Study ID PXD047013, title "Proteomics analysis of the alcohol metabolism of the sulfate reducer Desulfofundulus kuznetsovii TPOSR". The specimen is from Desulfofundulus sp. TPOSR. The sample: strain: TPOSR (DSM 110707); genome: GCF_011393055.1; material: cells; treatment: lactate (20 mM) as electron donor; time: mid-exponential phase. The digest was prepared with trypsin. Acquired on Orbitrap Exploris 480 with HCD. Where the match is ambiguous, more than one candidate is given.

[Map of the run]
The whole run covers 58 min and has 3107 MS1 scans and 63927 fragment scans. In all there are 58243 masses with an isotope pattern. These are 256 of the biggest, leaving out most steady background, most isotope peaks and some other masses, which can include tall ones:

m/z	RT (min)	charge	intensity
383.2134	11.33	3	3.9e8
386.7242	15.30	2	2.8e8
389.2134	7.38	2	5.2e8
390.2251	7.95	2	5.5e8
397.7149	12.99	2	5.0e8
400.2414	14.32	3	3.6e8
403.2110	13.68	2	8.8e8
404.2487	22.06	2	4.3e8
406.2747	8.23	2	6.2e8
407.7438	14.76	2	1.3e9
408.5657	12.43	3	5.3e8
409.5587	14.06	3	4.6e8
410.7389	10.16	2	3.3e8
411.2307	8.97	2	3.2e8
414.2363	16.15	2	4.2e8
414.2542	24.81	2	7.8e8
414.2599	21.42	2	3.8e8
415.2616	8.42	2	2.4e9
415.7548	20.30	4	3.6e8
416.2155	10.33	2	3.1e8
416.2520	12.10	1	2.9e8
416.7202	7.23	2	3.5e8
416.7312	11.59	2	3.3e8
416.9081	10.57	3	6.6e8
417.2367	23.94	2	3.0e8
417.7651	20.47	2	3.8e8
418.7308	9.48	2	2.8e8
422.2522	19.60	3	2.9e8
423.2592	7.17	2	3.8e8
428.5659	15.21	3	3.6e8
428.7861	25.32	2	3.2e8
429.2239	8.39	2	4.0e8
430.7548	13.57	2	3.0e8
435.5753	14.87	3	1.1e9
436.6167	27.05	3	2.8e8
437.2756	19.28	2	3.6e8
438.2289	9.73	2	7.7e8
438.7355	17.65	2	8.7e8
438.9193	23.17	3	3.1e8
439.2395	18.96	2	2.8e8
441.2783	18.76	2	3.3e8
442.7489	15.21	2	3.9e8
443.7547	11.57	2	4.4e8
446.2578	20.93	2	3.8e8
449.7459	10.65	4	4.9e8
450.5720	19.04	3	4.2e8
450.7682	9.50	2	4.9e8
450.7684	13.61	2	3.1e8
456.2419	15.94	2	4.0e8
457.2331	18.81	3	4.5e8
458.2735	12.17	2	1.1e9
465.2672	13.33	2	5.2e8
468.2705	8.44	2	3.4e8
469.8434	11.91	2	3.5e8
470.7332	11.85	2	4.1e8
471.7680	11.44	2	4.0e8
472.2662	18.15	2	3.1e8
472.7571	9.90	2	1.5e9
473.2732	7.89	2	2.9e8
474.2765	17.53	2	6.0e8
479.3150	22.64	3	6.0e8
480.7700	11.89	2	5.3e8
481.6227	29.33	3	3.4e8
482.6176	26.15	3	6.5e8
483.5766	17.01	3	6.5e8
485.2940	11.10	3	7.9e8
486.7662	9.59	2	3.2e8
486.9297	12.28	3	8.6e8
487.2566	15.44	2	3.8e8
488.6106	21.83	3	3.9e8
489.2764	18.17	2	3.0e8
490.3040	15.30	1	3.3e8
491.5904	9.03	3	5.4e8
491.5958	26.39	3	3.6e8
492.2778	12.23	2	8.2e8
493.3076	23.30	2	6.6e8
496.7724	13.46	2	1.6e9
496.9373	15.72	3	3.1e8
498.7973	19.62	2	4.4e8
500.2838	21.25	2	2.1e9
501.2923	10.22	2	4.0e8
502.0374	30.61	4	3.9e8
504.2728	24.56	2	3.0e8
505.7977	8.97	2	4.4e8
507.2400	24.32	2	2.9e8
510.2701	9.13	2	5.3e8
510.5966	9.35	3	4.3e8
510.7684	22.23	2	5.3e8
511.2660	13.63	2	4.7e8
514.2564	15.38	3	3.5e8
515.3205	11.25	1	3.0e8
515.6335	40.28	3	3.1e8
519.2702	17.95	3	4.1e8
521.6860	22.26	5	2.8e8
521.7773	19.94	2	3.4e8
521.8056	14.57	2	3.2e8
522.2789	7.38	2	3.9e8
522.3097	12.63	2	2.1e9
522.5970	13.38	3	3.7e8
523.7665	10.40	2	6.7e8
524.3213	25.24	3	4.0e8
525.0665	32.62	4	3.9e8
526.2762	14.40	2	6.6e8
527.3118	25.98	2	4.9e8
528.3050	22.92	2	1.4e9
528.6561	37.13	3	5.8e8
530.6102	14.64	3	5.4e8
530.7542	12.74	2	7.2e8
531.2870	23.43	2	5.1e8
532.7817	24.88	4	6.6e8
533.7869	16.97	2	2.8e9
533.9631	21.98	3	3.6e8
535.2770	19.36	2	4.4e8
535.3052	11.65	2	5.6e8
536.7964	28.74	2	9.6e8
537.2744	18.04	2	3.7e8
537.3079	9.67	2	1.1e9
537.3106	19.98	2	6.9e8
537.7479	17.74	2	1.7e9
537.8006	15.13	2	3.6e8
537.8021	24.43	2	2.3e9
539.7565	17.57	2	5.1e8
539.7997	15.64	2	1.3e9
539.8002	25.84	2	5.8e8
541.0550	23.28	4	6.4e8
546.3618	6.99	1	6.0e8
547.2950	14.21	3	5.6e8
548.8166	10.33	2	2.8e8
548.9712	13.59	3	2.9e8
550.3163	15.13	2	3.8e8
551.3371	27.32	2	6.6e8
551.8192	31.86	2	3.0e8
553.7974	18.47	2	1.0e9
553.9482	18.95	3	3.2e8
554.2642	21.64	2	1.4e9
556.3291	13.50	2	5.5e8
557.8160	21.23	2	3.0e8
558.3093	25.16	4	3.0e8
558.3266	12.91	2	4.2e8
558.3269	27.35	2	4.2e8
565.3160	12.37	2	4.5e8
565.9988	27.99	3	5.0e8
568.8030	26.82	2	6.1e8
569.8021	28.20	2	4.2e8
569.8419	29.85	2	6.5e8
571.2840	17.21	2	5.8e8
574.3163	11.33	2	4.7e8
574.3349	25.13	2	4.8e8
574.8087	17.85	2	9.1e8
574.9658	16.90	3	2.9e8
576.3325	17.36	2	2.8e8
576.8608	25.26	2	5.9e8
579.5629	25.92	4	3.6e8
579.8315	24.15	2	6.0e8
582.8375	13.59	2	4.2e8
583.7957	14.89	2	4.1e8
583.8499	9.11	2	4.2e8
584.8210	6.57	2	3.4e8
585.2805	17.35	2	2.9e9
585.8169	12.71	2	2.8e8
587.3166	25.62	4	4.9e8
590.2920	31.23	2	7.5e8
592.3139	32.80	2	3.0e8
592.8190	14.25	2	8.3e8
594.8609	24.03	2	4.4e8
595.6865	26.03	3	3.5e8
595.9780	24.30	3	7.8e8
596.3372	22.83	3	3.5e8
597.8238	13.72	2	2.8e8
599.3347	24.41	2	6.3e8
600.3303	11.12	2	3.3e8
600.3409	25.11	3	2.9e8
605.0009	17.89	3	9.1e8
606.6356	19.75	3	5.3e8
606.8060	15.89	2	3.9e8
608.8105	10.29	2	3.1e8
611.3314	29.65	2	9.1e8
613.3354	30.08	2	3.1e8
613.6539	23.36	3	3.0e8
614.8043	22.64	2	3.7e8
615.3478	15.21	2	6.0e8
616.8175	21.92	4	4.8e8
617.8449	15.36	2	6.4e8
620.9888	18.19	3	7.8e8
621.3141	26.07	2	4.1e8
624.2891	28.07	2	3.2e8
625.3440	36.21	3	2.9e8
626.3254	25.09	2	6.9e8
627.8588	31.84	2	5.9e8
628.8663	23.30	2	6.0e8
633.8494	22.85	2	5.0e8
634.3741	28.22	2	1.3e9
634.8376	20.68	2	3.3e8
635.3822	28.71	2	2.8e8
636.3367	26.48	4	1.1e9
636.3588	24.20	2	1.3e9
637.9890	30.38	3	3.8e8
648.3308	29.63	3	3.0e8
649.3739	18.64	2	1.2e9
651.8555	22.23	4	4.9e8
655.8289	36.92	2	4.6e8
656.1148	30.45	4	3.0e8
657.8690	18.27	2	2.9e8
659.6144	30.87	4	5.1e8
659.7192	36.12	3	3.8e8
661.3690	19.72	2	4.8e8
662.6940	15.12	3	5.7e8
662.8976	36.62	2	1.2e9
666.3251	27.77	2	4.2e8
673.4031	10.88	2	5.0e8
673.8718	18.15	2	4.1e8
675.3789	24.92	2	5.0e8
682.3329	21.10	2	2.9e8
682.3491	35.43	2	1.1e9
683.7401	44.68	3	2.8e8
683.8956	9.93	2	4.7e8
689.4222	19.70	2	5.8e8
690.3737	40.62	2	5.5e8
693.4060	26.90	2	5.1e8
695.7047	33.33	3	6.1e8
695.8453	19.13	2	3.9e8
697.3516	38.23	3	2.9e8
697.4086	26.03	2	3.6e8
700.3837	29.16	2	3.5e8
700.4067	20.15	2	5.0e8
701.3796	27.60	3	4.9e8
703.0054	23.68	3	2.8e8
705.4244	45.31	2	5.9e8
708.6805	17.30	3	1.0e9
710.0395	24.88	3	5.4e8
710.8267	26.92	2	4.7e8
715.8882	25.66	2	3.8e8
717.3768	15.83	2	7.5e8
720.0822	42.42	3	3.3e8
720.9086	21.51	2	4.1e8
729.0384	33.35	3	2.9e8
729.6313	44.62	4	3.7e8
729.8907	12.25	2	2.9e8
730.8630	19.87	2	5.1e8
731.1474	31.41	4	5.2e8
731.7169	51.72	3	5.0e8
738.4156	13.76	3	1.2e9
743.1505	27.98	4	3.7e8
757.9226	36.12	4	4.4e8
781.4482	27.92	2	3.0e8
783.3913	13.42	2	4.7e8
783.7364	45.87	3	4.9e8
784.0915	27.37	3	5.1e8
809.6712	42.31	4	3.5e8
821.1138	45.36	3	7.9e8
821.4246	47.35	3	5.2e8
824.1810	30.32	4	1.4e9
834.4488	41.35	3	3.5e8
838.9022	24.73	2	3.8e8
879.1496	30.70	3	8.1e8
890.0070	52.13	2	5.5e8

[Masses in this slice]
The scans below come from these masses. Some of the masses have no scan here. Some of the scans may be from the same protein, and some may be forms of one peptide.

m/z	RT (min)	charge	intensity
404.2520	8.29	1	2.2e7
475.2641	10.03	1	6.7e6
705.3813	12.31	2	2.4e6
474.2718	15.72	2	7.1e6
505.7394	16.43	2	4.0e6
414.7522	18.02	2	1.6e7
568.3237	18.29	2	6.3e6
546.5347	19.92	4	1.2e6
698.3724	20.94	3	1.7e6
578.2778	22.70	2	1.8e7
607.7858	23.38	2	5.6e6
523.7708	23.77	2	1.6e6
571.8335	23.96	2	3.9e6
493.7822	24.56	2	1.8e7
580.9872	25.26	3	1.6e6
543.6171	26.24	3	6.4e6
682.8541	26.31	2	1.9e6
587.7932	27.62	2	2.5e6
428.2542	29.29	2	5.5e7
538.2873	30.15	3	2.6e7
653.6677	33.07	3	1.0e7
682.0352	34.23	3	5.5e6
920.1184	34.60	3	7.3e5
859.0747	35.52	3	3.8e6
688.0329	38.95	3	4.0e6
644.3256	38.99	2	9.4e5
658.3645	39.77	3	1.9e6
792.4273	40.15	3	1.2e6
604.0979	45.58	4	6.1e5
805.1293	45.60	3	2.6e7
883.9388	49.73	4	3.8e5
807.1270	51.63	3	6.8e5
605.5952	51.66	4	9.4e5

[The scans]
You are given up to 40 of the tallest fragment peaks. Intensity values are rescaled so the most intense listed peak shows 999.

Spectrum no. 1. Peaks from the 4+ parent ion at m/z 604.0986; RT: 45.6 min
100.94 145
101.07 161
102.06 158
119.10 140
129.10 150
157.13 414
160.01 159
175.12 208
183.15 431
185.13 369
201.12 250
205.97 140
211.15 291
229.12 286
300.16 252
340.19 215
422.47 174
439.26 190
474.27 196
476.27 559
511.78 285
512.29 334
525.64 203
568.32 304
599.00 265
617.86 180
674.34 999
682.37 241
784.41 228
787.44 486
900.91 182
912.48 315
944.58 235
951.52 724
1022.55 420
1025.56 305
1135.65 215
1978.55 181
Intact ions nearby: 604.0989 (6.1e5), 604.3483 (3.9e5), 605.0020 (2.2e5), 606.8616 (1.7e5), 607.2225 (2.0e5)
Fragment ions: none made
Best candidate: unknown

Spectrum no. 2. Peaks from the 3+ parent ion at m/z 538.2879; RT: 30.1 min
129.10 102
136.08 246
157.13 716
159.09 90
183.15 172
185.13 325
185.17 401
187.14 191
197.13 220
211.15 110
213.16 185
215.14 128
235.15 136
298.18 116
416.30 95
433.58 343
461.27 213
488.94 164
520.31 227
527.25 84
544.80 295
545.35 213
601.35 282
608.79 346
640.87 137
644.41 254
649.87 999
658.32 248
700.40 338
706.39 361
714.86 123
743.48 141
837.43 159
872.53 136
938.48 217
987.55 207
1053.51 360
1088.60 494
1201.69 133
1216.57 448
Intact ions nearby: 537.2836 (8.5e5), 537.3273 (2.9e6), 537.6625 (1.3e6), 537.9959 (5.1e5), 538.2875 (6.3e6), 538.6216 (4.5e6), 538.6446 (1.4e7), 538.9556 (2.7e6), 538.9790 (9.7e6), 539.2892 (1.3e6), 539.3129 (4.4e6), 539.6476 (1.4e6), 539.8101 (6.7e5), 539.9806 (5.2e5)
Fragment ions:
- 520.31: y5
- 706.39: y6
- 837.43: y7
- 938.48: y8
- 1053.51: y9
- 527.25: y9^2
- 1216.57: y10
- 608.79: y10^2
- 658.32: y11^2
- 714.86: y12^2
- 185.13: b2
- 129.10: y1-H2O
- 157.13: a2
- 136.08: imm Y
- 159.09: imm W
Best candidate: ALIVYDTMWGSTKK
Certainty: very high, 99%
Probable second peptide in the scan: LTTPLTDEVVEKLR (3+), giving b2 215.14, y3 416.30, y4 545.35, y5 644.41, y6 743.48, y7 872.53, y8 987.55, y9 1088.60, y10 1201.69

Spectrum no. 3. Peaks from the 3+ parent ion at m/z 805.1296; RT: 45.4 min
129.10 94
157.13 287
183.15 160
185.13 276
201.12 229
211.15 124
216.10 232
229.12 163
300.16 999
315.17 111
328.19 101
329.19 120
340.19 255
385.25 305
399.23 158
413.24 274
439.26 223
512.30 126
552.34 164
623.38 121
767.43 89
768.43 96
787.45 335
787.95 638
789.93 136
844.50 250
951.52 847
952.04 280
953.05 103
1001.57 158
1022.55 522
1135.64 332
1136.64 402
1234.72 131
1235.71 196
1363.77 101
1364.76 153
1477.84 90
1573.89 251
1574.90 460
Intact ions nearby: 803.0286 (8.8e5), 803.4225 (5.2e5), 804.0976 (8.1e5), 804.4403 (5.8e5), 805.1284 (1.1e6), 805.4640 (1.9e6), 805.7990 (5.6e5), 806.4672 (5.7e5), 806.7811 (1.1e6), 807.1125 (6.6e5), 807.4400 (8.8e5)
Fragment ions: none made
Best candidate: not identified

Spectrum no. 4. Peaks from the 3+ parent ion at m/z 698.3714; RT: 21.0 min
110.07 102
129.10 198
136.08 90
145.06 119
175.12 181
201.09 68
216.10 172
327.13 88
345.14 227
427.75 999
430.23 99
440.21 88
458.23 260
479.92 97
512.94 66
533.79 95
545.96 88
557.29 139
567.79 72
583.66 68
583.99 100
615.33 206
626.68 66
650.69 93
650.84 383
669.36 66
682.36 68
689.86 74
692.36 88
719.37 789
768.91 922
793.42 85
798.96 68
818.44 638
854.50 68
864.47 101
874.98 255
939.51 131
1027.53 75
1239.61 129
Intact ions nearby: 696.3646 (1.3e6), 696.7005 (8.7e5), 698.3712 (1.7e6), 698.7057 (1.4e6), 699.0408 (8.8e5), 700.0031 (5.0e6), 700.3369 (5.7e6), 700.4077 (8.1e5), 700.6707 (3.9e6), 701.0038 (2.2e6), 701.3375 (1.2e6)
Fragment ions:
- 175.12: y1
- 854.50: y8
- 427.75: y8^2
- 533.79: y10^2
- 615.33: y11^2
- 650.84: y12^2
- 719.37: y13^2
- 768.91: y14^2
- 818.44: y15^2
- 874.98: y16^2
- 939.51: y17^2
- 669.36: y19^3
- 145.06: b2
- 216.10: b3
- 345.14: b4
- 458.23: b5
- 557.29: b6
- 793.42: b8
- 864.47: b9
- 1027.53: b10
- 1239.61: b12
- 327.13: b4-H2O
- 440.21: b5-H2O
- 430.23: a5
- 692.36: precursor-H2O^3
- 201.09: internal AE
- 110.07: imm H
- 136.08: imm Y
Best candidate: SGAELVVHAYPDGRAPGLQR
Certainty: very high, 99%

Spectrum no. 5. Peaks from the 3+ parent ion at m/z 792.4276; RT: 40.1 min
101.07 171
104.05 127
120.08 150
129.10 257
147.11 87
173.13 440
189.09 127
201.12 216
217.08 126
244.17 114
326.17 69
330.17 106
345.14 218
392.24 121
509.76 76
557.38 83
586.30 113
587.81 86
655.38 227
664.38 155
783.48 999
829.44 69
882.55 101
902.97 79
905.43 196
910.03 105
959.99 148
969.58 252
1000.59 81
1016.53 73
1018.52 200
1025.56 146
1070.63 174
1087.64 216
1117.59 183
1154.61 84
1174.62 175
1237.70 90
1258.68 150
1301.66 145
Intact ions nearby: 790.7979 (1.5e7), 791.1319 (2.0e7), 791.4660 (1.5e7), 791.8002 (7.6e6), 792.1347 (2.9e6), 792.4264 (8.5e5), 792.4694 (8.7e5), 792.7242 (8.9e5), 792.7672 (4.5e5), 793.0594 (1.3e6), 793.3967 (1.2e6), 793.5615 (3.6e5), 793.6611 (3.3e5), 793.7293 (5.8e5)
Fragment ions:
- 557.38: y5
- 783.48: y7
- 392.24: y7^2
- 882.55: y8
- 969.58: y9
- 1070.63: y10
- 1258.68: y12
- 905.43: b8
- 1018.52: b9
- 509.76: b9^2
- 1117.59: b10
- 1174.62: b11
- 587.81: b11^2
- 330.17: b5-NH3^2
- 189.09: internal TS
- 326.17: internal VPE
- 101.07: imm Q
- 104.05: imm M
- 120.08: imm F
Best candidate: MFRQLGGDLVGMTSVPEVVLAR
Certainty: high, 90%
Probable second peptide in the scan: SEQINFDQIFEGAIEPGKEPK (3+), giving y1 147.11, b2 217.08, y2 244.17, b3 345.14, y6 655.38, y10 1025.56, y11 1154.61

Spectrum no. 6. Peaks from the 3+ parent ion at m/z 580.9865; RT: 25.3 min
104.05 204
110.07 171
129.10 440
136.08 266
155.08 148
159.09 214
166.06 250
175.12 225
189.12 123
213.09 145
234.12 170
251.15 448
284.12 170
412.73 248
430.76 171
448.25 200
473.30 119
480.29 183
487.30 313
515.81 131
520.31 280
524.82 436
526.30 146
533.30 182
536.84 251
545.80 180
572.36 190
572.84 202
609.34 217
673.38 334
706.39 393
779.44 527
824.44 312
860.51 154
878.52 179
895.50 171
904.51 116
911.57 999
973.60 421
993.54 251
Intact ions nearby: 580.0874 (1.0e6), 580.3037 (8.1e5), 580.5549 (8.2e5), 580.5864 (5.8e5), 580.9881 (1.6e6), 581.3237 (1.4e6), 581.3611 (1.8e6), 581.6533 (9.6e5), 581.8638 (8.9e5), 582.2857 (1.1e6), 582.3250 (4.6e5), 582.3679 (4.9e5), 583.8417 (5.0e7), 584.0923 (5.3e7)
Fragment ions:
- 520.31: y5
- 706.39: y6
- 904.51: b8
- 129.10: y1-H2O
- 104.05: imm M
- 136.08: imm Y
- 159.09: imm W
Best candidate: KALIVYDTMWGSTKK
Certainty: low, 60%

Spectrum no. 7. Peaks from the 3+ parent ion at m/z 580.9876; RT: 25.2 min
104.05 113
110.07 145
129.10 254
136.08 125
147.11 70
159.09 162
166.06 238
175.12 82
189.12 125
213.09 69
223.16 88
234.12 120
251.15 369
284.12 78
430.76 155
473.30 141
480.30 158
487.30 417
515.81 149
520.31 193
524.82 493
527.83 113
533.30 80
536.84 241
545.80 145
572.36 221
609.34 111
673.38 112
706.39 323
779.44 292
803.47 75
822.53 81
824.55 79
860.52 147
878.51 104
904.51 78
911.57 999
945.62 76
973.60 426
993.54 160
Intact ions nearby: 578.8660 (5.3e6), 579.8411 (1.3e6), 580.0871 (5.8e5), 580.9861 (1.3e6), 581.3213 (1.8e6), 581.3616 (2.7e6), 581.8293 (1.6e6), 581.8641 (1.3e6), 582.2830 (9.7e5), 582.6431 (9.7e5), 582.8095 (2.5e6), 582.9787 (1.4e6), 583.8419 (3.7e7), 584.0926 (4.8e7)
Fragment ions:
- 147.11: y1
- 520.31: y5
- 706.39: y6
- 803.47: b7
- 129.10: y1-H2O
- 104.05: imm M
- 136.08: imm Y
- 159.09: imm W
Best candidate: KALIVYDTMWGSTKK
Certainty: high, 90%

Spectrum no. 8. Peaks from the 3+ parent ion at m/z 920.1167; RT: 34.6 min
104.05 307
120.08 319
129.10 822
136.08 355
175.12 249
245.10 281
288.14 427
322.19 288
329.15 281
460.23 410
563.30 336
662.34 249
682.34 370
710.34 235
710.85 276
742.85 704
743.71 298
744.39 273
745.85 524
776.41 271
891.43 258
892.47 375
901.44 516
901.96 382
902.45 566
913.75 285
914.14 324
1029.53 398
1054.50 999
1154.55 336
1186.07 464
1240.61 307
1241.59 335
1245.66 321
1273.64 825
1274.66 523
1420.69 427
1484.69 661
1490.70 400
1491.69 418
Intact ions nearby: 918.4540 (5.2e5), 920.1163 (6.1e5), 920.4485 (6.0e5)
Fragment ions:
- 175.12: y1
- 563.30: y5
- 776.41: y7
- 891.43: y8
- 1054.50: y9
- 1240.61: y11
- 1484.69: y13
- 742.85: y13^2
- 1186.07: y20^2
- 288.14: b3
- 662.34: b6
- 1029.53: b9
- 1273.64: b11
- 1420.69: y13-CH4SO
- 710.85: y13-CH4SO^2
- 129.10: a2
- 1245.66: a11
- 245.10: internal PM[Oxidation]
- 329.15: internal DNV
- 104.05: imm M
- 120.08: imm F
- 136.08: imm Y
Best candidate: VGMVFQRPNPFPM[Oxidation]SVYDNVAYGPR isolated at M+1
Certainty: moderate, 75%
Alternatives: VGMVFQRPNPFP[Oxidation]MSVYDNVAYGPR isolated at M+1 (very low, 15%)

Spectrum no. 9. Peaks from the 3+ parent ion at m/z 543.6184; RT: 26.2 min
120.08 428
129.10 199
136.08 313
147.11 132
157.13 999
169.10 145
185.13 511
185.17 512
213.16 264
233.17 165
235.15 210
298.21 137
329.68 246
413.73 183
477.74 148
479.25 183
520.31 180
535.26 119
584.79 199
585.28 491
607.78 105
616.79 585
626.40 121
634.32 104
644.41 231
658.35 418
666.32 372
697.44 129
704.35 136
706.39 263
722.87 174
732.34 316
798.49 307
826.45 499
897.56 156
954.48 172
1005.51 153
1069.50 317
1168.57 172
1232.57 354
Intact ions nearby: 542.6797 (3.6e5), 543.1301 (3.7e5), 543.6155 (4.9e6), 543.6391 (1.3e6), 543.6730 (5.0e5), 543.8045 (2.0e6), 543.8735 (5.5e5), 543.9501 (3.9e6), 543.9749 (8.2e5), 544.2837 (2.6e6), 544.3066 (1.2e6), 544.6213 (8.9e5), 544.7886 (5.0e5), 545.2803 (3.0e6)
Against scan 2, the neutral mass is about 15.99 Da heavier. The peaks in common include that scan's b2, y5 and y6. Shifted by that mass, divided by the ion's charge: that scan's y8 to 954.48, y9 to 1069.50, y9^2 to 535.26, y10 to 1232.57, y10^2 to 616.79.
Fragment ions:
- 147.11: y1
- 520.31: y5
- 706.39: y6
- 954.48: y8
- 477.74: y8^2
- 1069.50: y9
- 535.26: y9^2
- 1232.57: y10
- 616.79: y10^2
- 666.32: y11^2
- 722.87: y12^2
- 185.13: b2
- 298.21: b3
- 129.10: y1-H2O
- 1005.51: y9-CH4SO
- 1168.57: y10-CH4SO
- 584.79: y10-CH4SO^2
- 607.78: y10-H2O^2
- 634.32: y11-CH4SO^2
- 157.13: a2
- 185.17: internal IV-CO
- 213.16: internal IV
- 136.08: imm Y
Best candidate: ALIVYDTM[Oxidation]WGSTKK
Certainty: very high, 99%

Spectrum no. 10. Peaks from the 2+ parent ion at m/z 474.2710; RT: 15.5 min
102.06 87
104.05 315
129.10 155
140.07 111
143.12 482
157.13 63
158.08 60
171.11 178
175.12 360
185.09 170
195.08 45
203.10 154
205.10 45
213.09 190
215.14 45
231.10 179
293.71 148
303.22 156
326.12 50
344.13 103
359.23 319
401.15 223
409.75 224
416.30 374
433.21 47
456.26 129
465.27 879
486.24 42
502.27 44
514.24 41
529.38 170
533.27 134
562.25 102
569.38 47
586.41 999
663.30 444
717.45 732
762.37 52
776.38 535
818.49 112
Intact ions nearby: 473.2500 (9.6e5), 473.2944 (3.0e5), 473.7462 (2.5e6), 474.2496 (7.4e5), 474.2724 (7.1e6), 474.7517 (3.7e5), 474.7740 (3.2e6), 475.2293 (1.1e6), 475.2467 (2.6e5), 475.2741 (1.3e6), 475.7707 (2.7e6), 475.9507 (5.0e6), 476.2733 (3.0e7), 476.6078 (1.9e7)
Fragment ions:
- 175.12: y1
- 303.22: y2
- 416.30: y3
- 529.38: y4
- 586.41: y5
- 293.71: y5^2
- 717.45: y6
- 359.23: y6^2
- 818.49: y7
- 409.75: y7^2
- 231.10: b2
- 569.38: y5-NH3
- 213.09: b2-H2O
- 344.13: b3-H2O
- 401.15: b4-H2O
- 514.24: b5-H2O
- 102.06: a1
- 203.10: a2
- 465.27: precursor-H2O^2
- 143.12: internal GL-CO
- 171.11: internal GL
- 104.05: imm M
Best candidate: ETMGLLKR
Certainty: very high, 99%

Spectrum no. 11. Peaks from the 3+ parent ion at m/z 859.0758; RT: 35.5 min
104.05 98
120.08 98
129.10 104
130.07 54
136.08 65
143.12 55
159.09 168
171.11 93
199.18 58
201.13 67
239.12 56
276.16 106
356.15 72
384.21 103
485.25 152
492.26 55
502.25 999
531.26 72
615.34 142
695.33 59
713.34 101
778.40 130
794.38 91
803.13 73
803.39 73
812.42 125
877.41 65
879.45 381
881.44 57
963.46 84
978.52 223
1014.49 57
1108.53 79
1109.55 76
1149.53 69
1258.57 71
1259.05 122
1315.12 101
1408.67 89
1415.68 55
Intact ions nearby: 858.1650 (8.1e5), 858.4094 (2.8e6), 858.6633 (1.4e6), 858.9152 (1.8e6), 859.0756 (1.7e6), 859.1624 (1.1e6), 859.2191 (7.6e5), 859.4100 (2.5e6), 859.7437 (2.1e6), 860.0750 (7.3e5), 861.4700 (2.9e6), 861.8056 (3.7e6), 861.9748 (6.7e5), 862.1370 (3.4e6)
Fragment ions:
- 276.16: y2
- 502.25: y4
- 615.34: y5
- 778.40: y6
- 879.45: y7
- 978.52: y8
- 384.21: b3
- 485.25: b4
- 129.10: y1-H2O
- 130.07: y2-NH3^2
- 1108.53: y9-NH3
- 201.13: internal VT
- 239.12: internal HT
- 356.15: internal PEE
- 104.05: imm M
- 120.08: imm F
- 136.08: imm Y
- 159.09: imm W
Best candidate: FVHTPM[Oxidation]VHWPDSM[Oxidation]VTYIPEEK
Certainty: very low, 25%
Alternatives: FVHTPM[Oxidation]VHW[Oxidation]PDSMVTYIPEEK (very low, 20%); FVHTPM[Oxidation]VH[Oxidation]WPDSMVTYIPEEK (very low, 15%); FVHTPMVHW[Oxidation]PDSM[Oxidation]VTYIPEEK (very low, 10%)

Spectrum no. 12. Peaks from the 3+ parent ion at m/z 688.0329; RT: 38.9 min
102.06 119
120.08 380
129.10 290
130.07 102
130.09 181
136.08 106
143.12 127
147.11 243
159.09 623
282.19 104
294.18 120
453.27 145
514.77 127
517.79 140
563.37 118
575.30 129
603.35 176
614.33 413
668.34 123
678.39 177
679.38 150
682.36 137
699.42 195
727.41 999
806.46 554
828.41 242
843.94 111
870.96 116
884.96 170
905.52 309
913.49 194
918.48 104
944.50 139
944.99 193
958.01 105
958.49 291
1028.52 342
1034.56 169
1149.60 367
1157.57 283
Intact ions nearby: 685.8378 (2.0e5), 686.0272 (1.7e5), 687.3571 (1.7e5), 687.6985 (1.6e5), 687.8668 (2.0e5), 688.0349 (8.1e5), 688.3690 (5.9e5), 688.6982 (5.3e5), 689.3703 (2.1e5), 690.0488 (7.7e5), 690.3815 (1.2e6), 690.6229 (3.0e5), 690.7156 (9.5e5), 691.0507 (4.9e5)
Fragment ions:
- 147.11: y1
- 294.18: y2
- 563.37: y4
- 282.19: y4^2
- 678.39: y5
- 806.46: y6
- 905.52: y7
- 453.27: y7^2
- 1034.56: y8
- 517.79: y8^2
- 1149.60: y9
- 575.30: y9^2
- 668.34: y10^2
- 614.33: b6
- 727.41: b7
- 913.49: b8
- 1028.52: b9
- 514.77: b9^2
- 1157.57: b10
- 828.41: b14^2
- 884.96: b15^2
- 958.49: b16^2
- 129.10: y1-H2O
- 130.09: y1-NH3
- 699.42: a7
- 682.36: precursor-NH3^3
- 102.06: imm E
- 120.08: imm F
- 159.09: imm W
Best candidate: SLRDAALWDEVQDRLFK
Certainty: very high, 99%

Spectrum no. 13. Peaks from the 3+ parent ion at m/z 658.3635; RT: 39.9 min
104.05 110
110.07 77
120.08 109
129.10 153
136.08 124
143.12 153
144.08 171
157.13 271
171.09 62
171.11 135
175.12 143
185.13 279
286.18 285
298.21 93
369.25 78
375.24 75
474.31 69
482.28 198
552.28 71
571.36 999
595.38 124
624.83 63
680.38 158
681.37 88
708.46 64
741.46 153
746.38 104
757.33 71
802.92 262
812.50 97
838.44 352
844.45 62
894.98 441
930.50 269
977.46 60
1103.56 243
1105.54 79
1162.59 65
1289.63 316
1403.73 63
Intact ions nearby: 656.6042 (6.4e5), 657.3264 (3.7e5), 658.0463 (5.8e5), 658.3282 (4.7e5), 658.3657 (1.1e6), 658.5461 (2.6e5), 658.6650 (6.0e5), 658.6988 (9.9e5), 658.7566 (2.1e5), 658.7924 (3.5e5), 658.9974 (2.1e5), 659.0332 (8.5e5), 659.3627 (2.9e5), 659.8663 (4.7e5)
Fragment ions:
- 175.12: y1
- 375.24: y3
- 474.31: y4
- 571.36: y5
- 286.18: y5^2
- 741.46: y7
- 812.50: y8
- 624.83: y12^2
- 746.38: y14^2
- 802.92: y15^2
- 838.44: y16^2
- 894.98: y17^2
- 930.50: y18^2
- 185.13: b2
- 298.21: b3
- 369.25: b4
- 1289.63: b13
- 157.13: a2
- 143.12: internal GL-CO
- 171.11: internal GL
Best candidate: IALALQDGLEDAGIPVTVR with a sodium ion in place of a proton (+21.982 Da); the site is not settled
Certainty: high, 90%

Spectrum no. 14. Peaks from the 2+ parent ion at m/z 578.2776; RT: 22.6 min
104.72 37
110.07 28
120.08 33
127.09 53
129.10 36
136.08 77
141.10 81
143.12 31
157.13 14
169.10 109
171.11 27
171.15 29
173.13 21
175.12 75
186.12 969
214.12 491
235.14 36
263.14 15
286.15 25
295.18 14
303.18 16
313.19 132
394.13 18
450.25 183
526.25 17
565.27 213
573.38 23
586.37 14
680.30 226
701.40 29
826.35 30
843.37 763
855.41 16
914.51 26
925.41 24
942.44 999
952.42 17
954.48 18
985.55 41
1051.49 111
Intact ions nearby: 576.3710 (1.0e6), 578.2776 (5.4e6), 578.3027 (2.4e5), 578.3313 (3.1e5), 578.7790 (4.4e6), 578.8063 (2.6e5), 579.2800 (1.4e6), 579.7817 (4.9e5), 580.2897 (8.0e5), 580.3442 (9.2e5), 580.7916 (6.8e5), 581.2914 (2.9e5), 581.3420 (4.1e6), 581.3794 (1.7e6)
Fragment ions:
- 175.12: y1
- 303.18: y2
- 450.25: y3
- 565.27: y4
- 680.30: y5
- 843.37: y6
- 942.44: y7
- 214.12: b2
- 313.19: b3
- 286.15: y2-NH3
- 826.35: y6-NH3
- 925.41: y7-NH3
- 295.18: b3-H2O
- 186.12: a2
- 235.14: internal VY-CO
- 263.14: internal VY
- 394.13: internal YDD
- 120.08: imm F
- 136.08: imm Y
Best candidate: NVVYDDFQR
Certainty: very high, 99%

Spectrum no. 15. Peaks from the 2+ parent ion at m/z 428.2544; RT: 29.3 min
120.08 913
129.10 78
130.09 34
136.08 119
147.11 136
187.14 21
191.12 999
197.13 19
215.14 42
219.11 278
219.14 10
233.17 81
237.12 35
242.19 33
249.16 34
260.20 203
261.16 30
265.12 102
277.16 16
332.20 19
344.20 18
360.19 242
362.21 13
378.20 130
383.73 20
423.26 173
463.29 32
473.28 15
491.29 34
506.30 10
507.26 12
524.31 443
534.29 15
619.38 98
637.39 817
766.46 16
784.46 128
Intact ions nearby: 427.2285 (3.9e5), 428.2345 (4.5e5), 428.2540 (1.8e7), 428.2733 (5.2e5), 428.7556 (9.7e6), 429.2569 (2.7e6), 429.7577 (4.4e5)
Fragment ions:
- 147.11: y1
- 260.20: y2
- 423.26: y3
- 524.31: y4
- 637.39: y5
- 784.46: y6
- 219.11: b2
- 332.20: b3
- 129.10: y1-H2O
- 130.09: y1-NH3
- 242.19: y2-H2O
- 506.30: y4-H2O
- 619.38: y5-H2O
- 766.46: y6-H2O
- 383.73: y6-H2O^2
- 191.12: a2
- 187.14: internal LT-CO
- 197.13: internal LT-H2O
- 215.14: internal LT
- 233.17: internal FL-CO
- 237.12: internal TY-CO
- 249.16: internal YL-CO
- 261.16: internal FL
- 265.12: internal TY
- 277.16: internal YL
- 344.20: internal FLT-H2O
- 360.19: internal LTY-H2O
- 362.21: internal FLT
- 378.20: internal LTY
- 491.29: internal LTYL
- 120.08: imm F
- 136.08: imm Y
Best candidate: AFLTYLK
Certainty: very high, 99%

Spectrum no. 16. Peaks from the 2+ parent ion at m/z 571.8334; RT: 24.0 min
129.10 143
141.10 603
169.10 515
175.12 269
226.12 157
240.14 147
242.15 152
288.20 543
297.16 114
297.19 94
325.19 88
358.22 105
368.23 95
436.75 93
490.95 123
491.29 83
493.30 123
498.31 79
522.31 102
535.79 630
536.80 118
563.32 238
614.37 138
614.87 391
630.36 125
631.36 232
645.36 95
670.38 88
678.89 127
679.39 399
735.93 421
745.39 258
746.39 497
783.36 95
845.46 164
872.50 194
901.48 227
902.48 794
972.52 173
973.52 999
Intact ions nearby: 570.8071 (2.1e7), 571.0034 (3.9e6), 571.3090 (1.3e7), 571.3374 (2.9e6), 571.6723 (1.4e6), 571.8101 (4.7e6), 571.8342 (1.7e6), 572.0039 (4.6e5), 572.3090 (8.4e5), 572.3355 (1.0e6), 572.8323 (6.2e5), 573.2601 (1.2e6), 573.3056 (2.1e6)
Fragment ions:
- 175.12: y1
- 645.36: y5
- 498.31: b4
- 563.32: precursor-NH3^2
Best candidate: RLLDEIVER
Certainty: high, 90%

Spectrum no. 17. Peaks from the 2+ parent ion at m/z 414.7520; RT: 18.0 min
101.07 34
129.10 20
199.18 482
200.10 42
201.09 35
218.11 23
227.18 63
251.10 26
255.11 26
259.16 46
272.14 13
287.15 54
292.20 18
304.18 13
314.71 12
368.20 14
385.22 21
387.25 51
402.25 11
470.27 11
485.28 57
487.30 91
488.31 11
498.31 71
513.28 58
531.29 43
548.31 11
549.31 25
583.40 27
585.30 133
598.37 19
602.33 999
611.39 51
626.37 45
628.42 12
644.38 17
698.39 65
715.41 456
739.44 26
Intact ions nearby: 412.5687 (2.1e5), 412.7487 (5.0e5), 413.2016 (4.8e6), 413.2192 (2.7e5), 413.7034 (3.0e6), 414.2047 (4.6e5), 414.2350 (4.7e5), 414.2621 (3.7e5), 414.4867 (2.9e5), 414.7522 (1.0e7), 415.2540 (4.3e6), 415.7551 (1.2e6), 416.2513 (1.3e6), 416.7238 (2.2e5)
Fragment ions:
- 218.11: y2
- 487.30: y4
- 602.33: y5
- 715.41: y6
- 227.18: b2
- 498.31: b4
- 611.39: b5
- 739.44: b6
- 200.10: y2-H2O
- 201.09: y2-NH3
- 470.27: y4-NH3
- 585.30: y5-NH3
- 698.39: y6-NH3
- 199.18: a2
- 583.40: a5
- 272.14: internal DR
- 385.22: internal IDR
- 513.28: internal DRIQ
- 101.07: imm Q
Best candidate: LIDRIQA
Certainty: very high, 99%

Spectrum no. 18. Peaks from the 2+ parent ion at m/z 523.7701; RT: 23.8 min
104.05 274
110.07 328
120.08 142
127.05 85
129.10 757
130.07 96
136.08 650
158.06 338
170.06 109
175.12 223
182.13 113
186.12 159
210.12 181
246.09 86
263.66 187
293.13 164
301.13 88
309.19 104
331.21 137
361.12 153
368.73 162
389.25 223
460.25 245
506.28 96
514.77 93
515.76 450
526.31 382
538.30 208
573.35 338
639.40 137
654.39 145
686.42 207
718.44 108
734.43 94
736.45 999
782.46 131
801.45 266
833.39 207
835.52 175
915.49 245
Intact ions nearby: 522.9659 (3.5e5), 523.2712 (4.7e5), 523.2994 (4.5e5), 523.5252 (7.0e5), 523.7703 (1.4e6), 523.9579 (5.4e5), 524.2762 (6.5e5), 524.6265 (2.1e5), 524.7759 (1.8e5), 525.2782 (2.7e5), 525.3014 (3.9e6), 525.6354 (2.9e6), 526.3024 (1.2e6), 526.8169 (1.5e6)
Fragment ions:
- 175.12: y1
- 331.21: y3
- 460.25: y4
- 686.42: y6
- 801.45: y7
- 915.49: y8
- 246.09: b2
- 361.12: b3
- 514.77: precursor-H2O^2
- 104.05: imm M
Best candidate: MNDLIEGVR
Certainty: very high, 99%

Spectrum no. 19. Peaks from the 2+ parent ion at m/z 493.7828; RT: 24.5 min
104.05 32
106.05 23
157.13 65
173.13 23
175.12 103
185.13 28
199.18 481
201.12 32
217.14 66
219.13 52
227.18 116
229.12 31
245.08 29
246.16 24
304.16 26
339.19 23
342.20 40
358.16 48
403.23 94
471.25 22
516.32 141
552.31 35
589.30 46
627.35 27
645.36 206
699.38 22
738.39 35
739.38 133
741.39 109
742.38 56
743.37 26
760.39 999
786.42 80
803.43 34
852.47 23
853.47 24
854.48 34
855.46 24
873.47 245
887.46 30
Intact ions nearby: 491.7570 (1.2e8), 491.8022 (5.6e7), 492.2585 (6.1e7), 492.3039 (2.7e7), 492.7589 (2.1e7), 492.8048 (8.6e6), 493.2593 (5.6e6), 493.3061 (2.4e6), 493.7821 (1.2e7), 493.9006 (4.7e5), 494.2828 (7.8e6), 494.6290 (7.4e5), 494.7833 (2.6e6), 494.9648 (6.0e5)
Relative to scan 16, this peptide measures about 156.10 Da lighter. Shared peaks include that scan's y1 and y5. Shifted by that mass: scan 16's b4 to 342.20 (b3 here).
Fragment ions:
- 175.12: y1
- 304.16: y2
- 403.23: y3
- 516.32: y4
- 645.36: y5
- 760.39: y6
- 873.47: y7
- 227.18: b2
- 342.20: b3
- 471.25: b4
- 627.35: y5-H2O
- 742.38: y6-H2O
- 855.46: y7-H2O
- 199.18: a2
- 201.12: internal LD-CO
- 229.12: internal LD
- 245.08: internal DE
- 358.16: internal LDE
Best candidate: LLDEIVER
Certainty: very high, 99%

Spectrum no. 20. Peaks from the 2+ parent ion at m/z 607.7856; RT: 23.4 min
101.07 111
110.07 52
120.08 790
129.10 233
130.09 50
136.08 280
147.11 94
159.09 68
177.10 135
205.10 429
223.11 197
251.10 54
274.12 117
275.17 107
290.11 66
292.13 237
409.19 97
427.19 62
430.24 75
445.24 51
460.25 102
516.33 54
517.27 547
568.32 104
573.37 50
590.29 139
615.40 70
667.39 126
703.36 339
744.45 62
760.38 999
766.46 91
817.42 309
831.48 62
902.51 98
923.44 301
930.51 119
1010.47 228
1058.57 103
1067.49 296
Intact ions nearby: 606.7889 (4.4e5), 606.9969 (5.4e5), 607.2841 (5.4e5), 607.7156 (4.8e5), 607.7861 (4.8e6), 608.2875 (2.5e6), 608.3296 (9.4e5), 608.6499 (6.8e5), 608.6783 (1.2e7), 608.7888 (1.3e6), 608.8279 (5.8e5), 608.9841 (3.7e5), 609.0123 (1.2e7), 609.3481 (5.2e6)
Fragment ions:
- 147.11: y1
- 275.17: y3
- 460.25: y5
- 517.27: y6
- 703.36: y7
- 760.38: y8
- 923.44: y9
- 1010.47: y10
- 1067.49: y11
- 205.10: b2
- 292.13: b3
- 129.10: y1-H2O
- 130.09: y1-NH3
- 274.12: b3-H2O
- 177.10: a2
- 223.11: internal SY-CO
- 251.10: internal SY
- 101.07: imm Q
- 120.08: imm F
- 136.08: imm Y
- 159.09: imm W
Best candidate: FGSYGWGGQGAK
Certainty: very high, 99%

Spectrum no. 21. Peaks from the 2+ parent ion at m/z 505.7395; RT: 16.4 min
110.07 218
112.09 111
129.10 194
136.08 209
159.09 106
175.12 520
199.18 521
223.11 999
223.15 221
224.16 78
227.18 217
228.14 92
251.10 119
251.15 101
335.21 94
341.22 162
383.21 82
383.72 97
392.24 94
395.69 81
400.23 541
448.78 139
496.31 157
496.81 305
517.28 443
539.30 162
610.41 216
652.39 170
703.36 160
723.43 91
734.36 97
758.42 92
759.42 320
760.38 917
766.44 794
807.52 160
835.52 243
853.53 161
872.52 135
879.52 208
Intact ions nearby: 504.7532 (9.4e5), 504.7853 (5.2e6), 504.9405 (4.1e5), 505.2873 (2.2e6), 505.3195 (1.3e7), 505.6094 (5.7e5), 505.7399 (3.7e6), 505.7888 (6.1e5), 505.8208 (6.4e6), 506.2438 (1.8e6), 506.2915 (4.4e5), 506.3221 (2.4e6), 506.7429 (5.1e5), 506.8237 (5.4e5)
Relative to scan 20, this peptide measures about 204.09 Da lighter. Shared peaks include scan 20's y6, y7 and y8.
Fragment ions:
- 517.28: y6
- 703.36: y7
- 760.38: y8
- 251.10: b2
- 129.10: y1-H2O
- 223.11: a2
- 136.08: imm Y
- 159.09: imm W
Best candidate: SYGWGGQGAK
Certainty: moderate, 65%

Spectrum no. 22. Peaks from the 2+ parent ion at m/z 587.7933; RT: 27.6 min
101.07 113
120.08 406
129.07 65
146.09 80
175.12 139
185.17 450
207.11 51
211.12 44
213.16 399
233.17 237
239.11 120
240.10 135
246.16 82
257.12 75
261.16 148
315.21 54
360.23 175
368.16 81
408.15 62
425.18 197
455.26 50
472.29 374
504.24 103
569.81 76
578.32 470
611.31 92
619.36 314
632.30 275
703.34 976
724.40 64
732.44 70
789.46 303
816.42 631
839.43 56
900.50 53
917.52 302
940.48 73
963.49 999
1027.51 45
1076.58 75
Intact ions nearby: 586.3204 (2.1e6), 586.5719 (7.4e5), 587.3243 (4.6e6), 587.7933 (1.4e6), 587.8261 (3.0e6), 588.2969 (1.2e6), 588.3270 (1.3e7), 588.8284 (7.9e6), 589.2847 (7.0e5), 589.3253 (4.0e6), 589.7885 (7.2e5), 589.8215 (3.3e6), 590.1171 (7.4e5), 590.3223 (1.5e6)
Fragment ions:
- 175.12: y1
- 611.31: y5
- 724.40: y6
- 839.43: y7
- 940.48: y8
- 1027.51: y9
- 207.11: a2
- 120.08: imm F
Best candidate: FSTDLSTTFR
Certainty: high, 90%

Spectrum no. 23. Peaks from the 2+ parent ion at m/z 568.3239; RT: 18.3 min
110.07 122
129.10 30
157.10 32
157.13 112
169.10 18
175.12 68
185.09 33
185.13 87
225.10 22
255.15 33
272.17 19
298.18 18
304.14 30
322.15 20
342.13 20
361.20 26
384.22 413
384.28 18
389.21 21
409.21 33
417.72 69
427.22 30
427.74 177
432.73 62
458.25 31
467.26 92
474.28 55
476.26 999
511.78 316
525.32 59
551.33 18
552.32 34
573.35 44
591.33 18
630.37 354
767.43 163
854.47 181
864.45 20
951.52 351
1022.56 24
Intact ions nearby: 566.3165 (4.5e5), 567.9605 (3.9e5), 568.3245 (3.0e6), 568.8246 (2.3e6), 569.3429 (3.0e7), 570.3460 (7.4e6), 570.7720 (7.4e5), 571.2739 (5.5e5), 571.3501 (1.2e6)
Fragment ions:
- 175.12: y1
- 361.20: y2
- 474.28: y3
- 573.35: y4
- 630.37: y5
- 767.43: y6
- 384.22: y6^2
- 854.47: y7
- 427.74: y7^2
- 951.52: y8
- 476.26: y8^2
- 1022.56: y9
- 511.78: y9^2
- 185.13: b2
- 467.26: y8-H2O^2
- 157.13: a2
- 129.10: internal GV-CO
- 157.10: internal GV
- 169.10: internal AP
- 185.09: internal PS
- 225.10: internal SH
- 304.14: internal PSH-H2O
- 322.15: internal PSH
- 591.33: internal PSHGVI
- 110.07: imm H
Best candidate: IAPSHGVIWR
Certainty: very high, 99%

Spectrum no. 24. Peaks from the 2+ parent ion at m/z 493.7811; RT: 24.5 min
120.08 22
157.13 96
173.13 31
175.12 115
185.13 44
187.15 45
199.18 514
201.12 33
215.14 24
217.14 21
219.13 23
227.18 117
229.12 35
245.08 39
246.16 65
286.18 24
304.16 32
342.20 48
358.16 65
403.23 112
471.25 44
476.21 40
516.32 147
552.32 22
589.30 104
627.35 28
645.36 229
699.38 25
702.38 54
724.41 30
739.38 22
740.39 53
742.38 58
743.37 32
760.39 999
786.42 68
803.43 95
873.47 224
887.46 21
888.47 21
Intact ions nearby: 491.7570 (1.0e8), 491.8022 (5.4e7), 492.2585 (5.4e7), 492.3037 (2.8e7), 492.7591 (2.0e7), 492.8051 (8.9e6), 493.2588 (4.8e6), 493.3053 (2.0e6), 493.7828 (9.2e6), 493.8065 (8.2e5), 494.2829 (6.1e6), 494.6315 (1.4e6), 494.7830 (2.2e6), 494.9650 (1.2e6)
The same precursor as scan 19 and at about the same time. Recurring here: that scan's b4, y1, y2, y3, y4, y5, y6 and y7.
Fragment ions:
- 175.12: y1
- 304.16: y2
- 403.23: y3
- 516.32: y4
- 645.36: y5
- 760.39: y6
- 873.47: y7
- 227.18: b2
- 342.20: b3
- 471.25: b4
- 627.35: y5-H2O
- 742.38: y6-H2O
- 199.18: a2
- 201.12: internal LD-CO
- 229.12: internal LD
- 245.08: internal DE
- 358.16: internal LDE
Best candidate: LLDEIVER
Certainty: very high, 99%

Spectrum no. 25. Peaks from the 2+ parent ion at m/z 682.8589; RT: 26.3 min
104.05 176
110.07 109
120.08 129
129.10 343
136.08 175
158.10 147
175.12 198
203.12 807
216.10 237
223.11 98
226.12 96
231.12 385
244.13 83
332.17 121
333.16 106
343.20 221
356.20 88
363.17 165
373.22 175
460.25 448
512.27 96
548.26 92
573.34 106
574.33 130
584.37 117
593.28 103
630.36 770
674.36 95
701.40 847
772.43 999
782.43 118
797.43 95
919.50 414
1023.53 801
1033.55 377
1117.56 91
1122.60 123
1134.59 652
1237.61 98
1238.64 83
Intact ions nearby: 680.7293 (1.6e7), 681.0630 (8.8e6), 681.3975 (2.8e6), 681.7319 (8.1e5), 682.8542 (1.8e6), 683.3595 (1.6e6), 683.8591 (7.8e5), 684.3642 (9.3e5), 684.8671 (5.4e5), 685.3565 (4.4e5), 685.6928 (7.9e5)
Fragment ions:
- 175.12: y1
- 373.22: y3
- 460.25: y4
- 573.34: y5
- 630.36: y6
- 701.40: y7
- 772.43: y8
- 919.50: y9
- 1033.55: y10
- 1134.59: y11
- 231.12: b2
- 332.17: b3
- 593.28: b5
- 356.20: y3-NH3
- 1117.56: y11-NH3
- 203.12: a2
- 216.10: internal TN
- 363.17: internal TNF
- 104.05: imm M
- 120.08: imm F
Best candidate: MVTNFAAGISPTR
Certainty: very high, 99%

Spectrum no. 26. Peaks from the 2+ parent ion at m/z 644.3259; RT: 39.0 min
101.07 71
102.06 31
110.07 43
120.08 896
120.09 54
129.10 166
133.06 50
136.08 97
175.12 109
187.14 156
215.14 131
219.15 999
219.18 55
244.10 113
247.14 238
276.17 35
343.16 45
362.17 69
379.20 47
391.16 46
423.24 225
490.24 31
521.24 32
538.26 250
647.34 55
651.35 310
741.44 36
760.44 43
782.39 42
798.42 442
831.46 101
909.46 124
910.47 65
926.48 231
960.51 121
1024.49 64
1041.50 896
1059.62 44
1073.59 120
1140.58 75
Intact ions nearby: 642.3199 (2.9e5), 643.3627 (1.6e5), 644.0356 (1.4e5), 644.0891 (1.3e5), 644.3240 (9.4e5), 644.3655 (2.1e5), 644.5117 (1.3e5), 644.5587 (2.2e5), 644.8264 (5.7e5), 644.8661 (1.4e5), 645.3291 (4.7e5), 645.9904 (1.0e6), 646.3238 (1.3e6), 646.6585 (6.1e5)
Fragment ions:
- 175.12: y1
- 276.17: y2
- 423.24: y3
- 538.26: y4
- 651.35: y5
- 798.42: y6
- 926.48: y7
- 1041.50: y8
- 1140.58: y9
- 247.14: b2
- 362.17: b3
- 490.24: b4
- 521.24: y4-NH3
- 909.46: y7-NH3
- 1024.49: y8-NH3
- 219.15: a2
- 244.10: internal DQ
- 343.16: internal VDQ
- 391.16: internal DQF
- 101.07: imm Q
- 120.08: imm F
Best candidate: FVDQFLDFTR
Certainty: very high, 99%

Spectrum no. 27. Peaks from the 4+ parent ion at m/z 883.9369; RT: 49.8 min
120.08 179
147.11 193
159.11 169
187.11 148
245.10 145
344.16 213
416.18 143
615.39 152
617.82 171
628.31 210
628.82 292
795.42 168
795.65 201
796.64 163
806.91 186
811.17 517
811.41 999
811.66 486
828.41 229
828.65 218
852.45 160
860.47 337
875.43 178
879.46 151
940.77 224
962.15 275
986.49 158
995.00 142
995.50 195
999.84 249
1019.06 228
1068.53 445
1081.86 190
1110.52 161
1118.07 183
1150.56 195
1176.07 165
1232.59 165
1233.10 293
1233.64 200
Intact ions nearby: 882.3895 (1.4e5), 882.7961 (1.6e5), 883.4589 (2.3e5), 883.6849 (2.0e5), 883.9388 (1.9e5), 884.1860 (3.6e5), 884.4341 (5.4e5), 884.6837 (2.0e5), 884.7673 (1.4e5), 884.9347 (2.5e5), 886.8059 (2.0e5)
Fragment ions: none made
Best candidate: not identified

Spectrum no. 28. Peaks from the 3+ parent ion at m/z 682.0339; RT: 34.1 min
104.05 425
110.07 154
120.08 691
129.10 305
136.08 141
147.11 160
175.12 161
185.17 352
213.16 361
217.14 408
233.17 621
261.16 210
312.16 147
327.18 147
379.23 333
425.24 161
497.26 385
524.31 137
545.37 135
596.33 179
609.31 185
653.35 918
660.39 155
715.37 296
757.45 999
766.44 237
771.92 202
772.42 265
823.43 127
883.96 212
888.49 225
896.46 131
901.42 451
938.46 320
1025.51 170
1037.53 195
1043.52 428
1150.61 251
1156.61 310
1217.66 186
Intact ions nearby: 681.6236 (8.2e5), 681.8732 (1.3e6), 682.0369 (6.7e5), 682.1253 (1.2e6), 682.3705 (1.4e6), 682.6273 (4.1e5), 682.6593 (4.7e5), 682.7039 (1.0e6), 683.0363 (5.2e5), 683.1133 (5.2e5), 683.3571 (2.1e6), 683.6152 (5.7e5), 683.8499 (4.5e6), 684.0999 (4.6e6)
Fragment ions:
- 147.11: y1
- 545.37: y5
- 660.39: y6
- 757.45: y7
- 379.23: y7^2
- 888.49: y8
- 1217.66: y11
- 261.16: b2
- 1043.52: b9
- 1156.61: b10
- 129.10: y1-H2O
- 883.96: y16-NH3^2
- 896.46: b8-H2O
- 1025.51: b9-H2O
- 233.17: a2
- 185.17: internal VL-CO
- 213.16: internal VL
- 312.16: internal PDV
- 425.24: internal PDVL
- 524.31: internal PDVLV
- 104.05: imm M
- 110.07: imm H
- 120.08: imm F
Best candidate: FLQTSHISEIMPDVLVSK
Certainty: high, 90%

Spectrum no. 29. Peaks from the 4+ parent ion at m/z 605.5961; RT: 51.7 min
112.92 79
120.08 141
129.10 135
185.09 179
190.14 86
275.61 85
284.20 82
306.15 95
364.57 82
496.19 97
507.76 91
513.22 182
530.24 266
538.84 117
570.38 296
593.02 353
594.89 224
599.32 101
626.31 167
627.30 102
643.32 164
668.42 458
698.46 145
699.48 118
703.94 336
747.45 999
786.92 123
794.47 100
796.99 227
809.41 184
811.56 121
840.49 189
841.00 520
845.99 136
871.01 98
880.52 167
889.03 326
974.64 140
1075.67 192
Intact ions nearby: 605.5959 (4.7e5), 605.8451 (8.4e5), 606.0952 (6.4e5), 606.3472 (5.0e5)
Fragment ions:
- 570.38: y5
- 698.46: y6
- 811.56: y7
- 974.64: y8
- 1075.67: y9
- 594.89: y10^2
- 668.42: y11^2
- 703.94: y12^2
- 747.45: y13^2
- 796.99: y14^2
- 840.49: y15^2
- 889.03: y16^2
- 593.02: y16^3
- 530.24: b5
- 643.32: b6
- 129.10: y1-H2O
- 880.52: y16-NH3^2
- 513.22: b5-NH3
- 626.31: b6-NH3
- 809.41: b8-H2O
- 185.09: internal PS
- 120.08: imm F
Best candidate: LNNGMLPSVSAFLTYLKGLRPK
Certainty: very high, 99%

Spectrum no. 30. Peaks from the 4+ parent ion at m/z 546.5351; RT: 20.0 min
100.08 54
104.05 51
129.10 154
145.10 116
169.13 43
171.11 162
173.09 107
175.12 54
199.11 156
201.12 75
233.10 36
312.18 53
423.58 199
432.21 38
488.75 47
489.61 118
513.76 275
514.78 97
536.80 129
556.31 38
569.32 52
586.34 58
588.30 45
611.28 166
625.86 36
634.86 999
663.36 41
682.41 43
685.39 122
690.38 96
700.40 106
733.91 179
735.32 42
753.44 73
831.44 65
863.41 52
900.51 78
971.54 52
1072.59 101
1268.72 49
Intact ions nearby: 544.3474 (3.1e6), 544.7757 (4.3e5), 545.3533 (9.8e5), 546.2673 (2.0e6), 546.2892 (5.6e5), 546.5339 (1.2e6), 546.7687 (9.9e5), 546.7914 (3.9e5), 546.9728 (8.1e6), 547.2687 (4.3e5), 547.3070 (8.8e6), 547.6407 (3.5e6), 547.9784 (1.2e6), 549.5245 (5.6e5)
Fragment ions:
- 175.12: y1
- 514.78: y9^2
- 588.30: y10^2
- 201.12: b2
- 556.31: y10-CH4SO^2
- 104.05: imm M
Best candidate: LSHQEVVDVM[Oxidation]AENVGNLRR isolated at M+1
Certainty: low, 40%
Alternatives: LSH[Oxidation]QEVVDVMAENVGNLRR isolated at M+1 (very low, 15%)

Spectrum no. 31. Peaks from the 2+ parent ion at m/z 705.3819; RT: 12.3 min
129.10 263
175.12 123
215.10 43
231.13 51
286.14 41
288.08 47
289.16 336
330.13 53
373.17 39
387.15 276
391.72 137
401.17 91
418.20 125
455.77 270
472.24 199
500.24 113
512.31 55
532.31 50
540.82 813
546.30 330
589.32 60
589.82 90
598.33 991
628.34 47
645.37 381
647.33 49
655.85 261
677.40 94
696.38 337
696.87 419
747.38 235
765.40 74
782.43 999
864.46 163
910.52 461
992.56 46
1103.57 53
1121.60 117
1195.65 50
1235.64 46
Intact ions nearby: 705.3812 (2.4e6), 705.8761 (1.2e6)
Fragment ions: none made
Best candidate: no confident match

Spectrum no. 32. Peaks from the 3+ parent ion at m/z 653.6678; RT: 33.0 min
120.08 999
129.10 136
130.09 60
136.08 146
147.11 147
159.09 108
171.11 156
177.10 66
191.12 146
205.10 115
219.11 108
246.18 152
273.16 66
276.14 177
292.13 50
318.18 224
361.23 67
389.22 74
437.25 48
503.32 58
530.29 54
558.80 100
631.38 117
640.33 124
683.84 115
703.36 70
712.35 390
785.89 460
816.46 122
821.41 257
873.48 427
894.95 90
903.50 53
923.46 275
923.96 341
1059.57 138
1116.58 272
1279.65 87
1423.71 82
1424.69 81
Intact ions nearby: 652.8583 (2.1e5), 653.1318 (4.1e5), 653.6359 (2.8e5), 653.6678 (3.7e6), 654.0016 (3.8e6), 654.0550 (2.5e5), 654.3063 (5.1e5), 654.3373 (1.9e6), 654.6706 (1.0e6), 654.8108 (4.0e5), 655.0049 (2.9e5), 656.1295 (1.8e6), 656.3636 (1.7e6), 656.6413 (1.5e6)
Fragment ions:
- 147.11: y1
- 246.18: y2
- 503.32: y4
- 631.38: y6
- 816.46: y8
- 873.48: y9
- 437.25: y9^2
- 1059.57: y10
- 530.29: y10^2
- 1116.58: y11
- 558.80: y11^2
- 1279.65: y12
- 640.33: y12^2
- 683.84: y13^2
- 1423.71: y14
- 712.35: y14^2
- 785.89: y15^2
- 821.41: y16^2
- 894.95: y17^2
- 923.46: y18^2
- 171.11: b2
- 318.18: b3
- 389.22: b4
- 129.10: y1-H2O
- 130.09: y1-NH3
- 703.36: y14-H2O^2
- 361.23: a4
- 177.10: internal GF-CO
- 191.12: internal FA-CO
- 205.10: internal GF
- 219.11: internal FA
- 276.14: internal GFA
- 292.13: internal FGS
- 120.08: imm F
- 136.08: imm Y
- 159.09: imm W
- 923.96: y18^2 isotope
Best candidate: IGFAFGSYGWGGQGAKEVK
Certainty: very high, 99%

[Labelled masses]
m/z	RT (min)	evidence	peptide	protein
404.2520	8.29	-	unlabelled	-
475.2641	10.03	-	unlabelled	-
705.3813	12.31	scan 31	unlabelled	-
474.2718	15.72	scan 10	ETMGLLKR	DUF4194 domain-containing protein (A0A1M6IP46)
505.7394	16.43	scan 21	SYGWGGQGAK (uncertain)	Flavorubredoxin (A0A1M6G5M6), if the peptide is right
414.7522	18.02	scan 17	LIDRIQA	trpC
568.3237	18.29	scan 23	IAPSHGVIWR	Flavorubredoxin (A0A1M6G5M6)
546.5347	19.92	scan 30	LSHQEVVDVM[Oxidation]AENVGNLRR isolated at M+1 (only a guess)	Probable 6-oxopurine nucleoside phosphorylase (A0A1M6EJX7), if the peptide is right
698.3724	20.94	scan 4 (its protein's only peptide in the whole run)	SGAELVVHAYPDGRAPGLQR	Uncharacterized membrane-anchored protein (A0A1M6I6V6) (rests on one peptide)
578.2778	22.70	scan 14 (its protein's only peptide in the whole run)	NVVYDDFQR	Integrase catalytic domain-containing protein (A0A1M6MKK0) (rests on one peptide)
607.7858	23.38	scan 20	FGSYGWGGQGAK	Flavorubredoxin (A0A1M6G5M6)
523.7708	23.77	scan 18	MNDLIEGVR	Phosphate ABC transporter ATP-binding protein, PhoT family (A0A1M6CFW5)
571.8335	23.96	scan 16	RLLDEIVER	Phosphate ABC transporter ATP-binding protein, PhoT family (A0A1M6CFW5)
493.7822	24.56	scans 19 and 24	LLDEIVER	Phosphate ABC transporter ATP-binding protein, PhoT family (A0A1M6CFW5)
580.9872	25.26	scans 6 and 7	KALIVYDTMWGSTKK	Flavorubredoxin (A0A1M6G5M6)
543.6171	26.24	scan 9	ALIVYDTM[Oxidation]WGSTKK	Flavorubredoxin (A0A1M6G5M6)
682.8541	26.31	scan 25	MVTNFAAGISPTR	Probable 6-oxopurine nucleoside phosphorylase (A0A1M6EJX7)
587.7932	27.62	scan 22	FSTDLSTTFR	trpC
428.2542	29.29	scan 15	AFLTYLK	Flavorubredoxin (A0A1M6G5M6)
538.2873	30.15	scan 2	ALIVYDTMWGSTKK	Flavorubredoxin (A0A1M6G5M6)
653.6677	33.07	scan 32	IGFAFGSYGWGGQGAKEVK	Flavorubredoxin (A0A1M6G5M6)
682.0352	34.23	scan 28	FLQTSHISEIMPDVLVSK	Flavorubredoxin (A0A1M6G5M6)
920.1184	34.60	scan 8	VGMVFQRPNPFPM[Oxidation]SVYDNVAYGPR isolated at M+1 (site uncertain)	Phosphate ABC transporter ATP-binding protein, PhoT family (A0A1M6CFW5)
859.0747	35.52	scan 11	FVHTPM[Oxidation]VHWPDSM[Oxidation]VTYIPEEK (only a guess)	Flavorubredoxin (A0A1M6G5M6), if the peptide is right
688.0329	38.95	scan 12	SLRDAALWDEVQDRLFK	Phosphate ABC transporter ATP-binding protein, PhoT family (A0A1M6CFW5)
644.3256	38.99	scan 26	FVDQFLDFTR	Probable 6-oxopurine nucleoside phosphorylase (A0A1M6EJX7)
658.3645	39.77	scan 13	IALALQDGLEDAGIPVTVR plus a sodium ion in place of a proton (+21.982 Da), site not determined	Flavorubredoxin (A0A1M6G5M6)
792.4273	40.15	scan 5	MFRQLGGDLVGMTSVPEVVLAR	Probable 6-oxopurine nucleoside phosphorylase (A0A1M6EJX7)
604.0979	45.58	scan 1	unlabelled	-
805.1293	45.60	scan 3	unlabelled	-
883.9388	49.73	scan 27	unlabelled	-
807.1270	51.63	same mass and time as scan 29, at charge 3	LNNGMLPSVSAFLTYLKGLRPK	Flavorubredoxin (A0A1M6G5M6)
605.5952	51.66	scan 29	LNNGMLPSVSAFLTYLKGLRPK	Flavorubredoxin (A0A1M6G5M6)

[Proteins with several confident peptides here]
- Scans 2, 7, 9, 13, 15, 20, 23, 28, 29 and 32: 9 peptides of Flavorubredoxin (SAMN02745219_01640, A0A1M6G5M6, Desulfofundulus thermosubterraneus). These scans cover residues 218-227, 248-299, 308-329 and 332-350 of its 390 residues. Scans 6, 11 and 21 may belong here too.
- Scans 5, 25 and 26: 3 peptides of Probable 6-oxopurine nucleoside phosphorylase (SAMN02745219_01221, A0A1M6EJX7, Desulfofundulus thermosubterraneus). These scans cover residues 99-108, 169-190 and 201-213 of its 260 residues. Scan 30 may belong here too.
- Scans 8, 12, 16, 18, 19 and 24: 5 peptides of Phosphate ABC transporter ATP-binding protein, PhoT family (SAMN02745219_00662, A0A1M6CFW5, Desulfofundulus thermosubterraneus). These scans cover residues 55-63, 89-112 and 120-145 of its 253 residues.
- Scans 17 and 22: 2 peptides of Indole-3-glycerol phosphate synthase (trpC, A0A1M6HGS7, Desulfofundulus thermosubterraneus). These scans cover residues 26-32 and 193-202 of its 264 residues.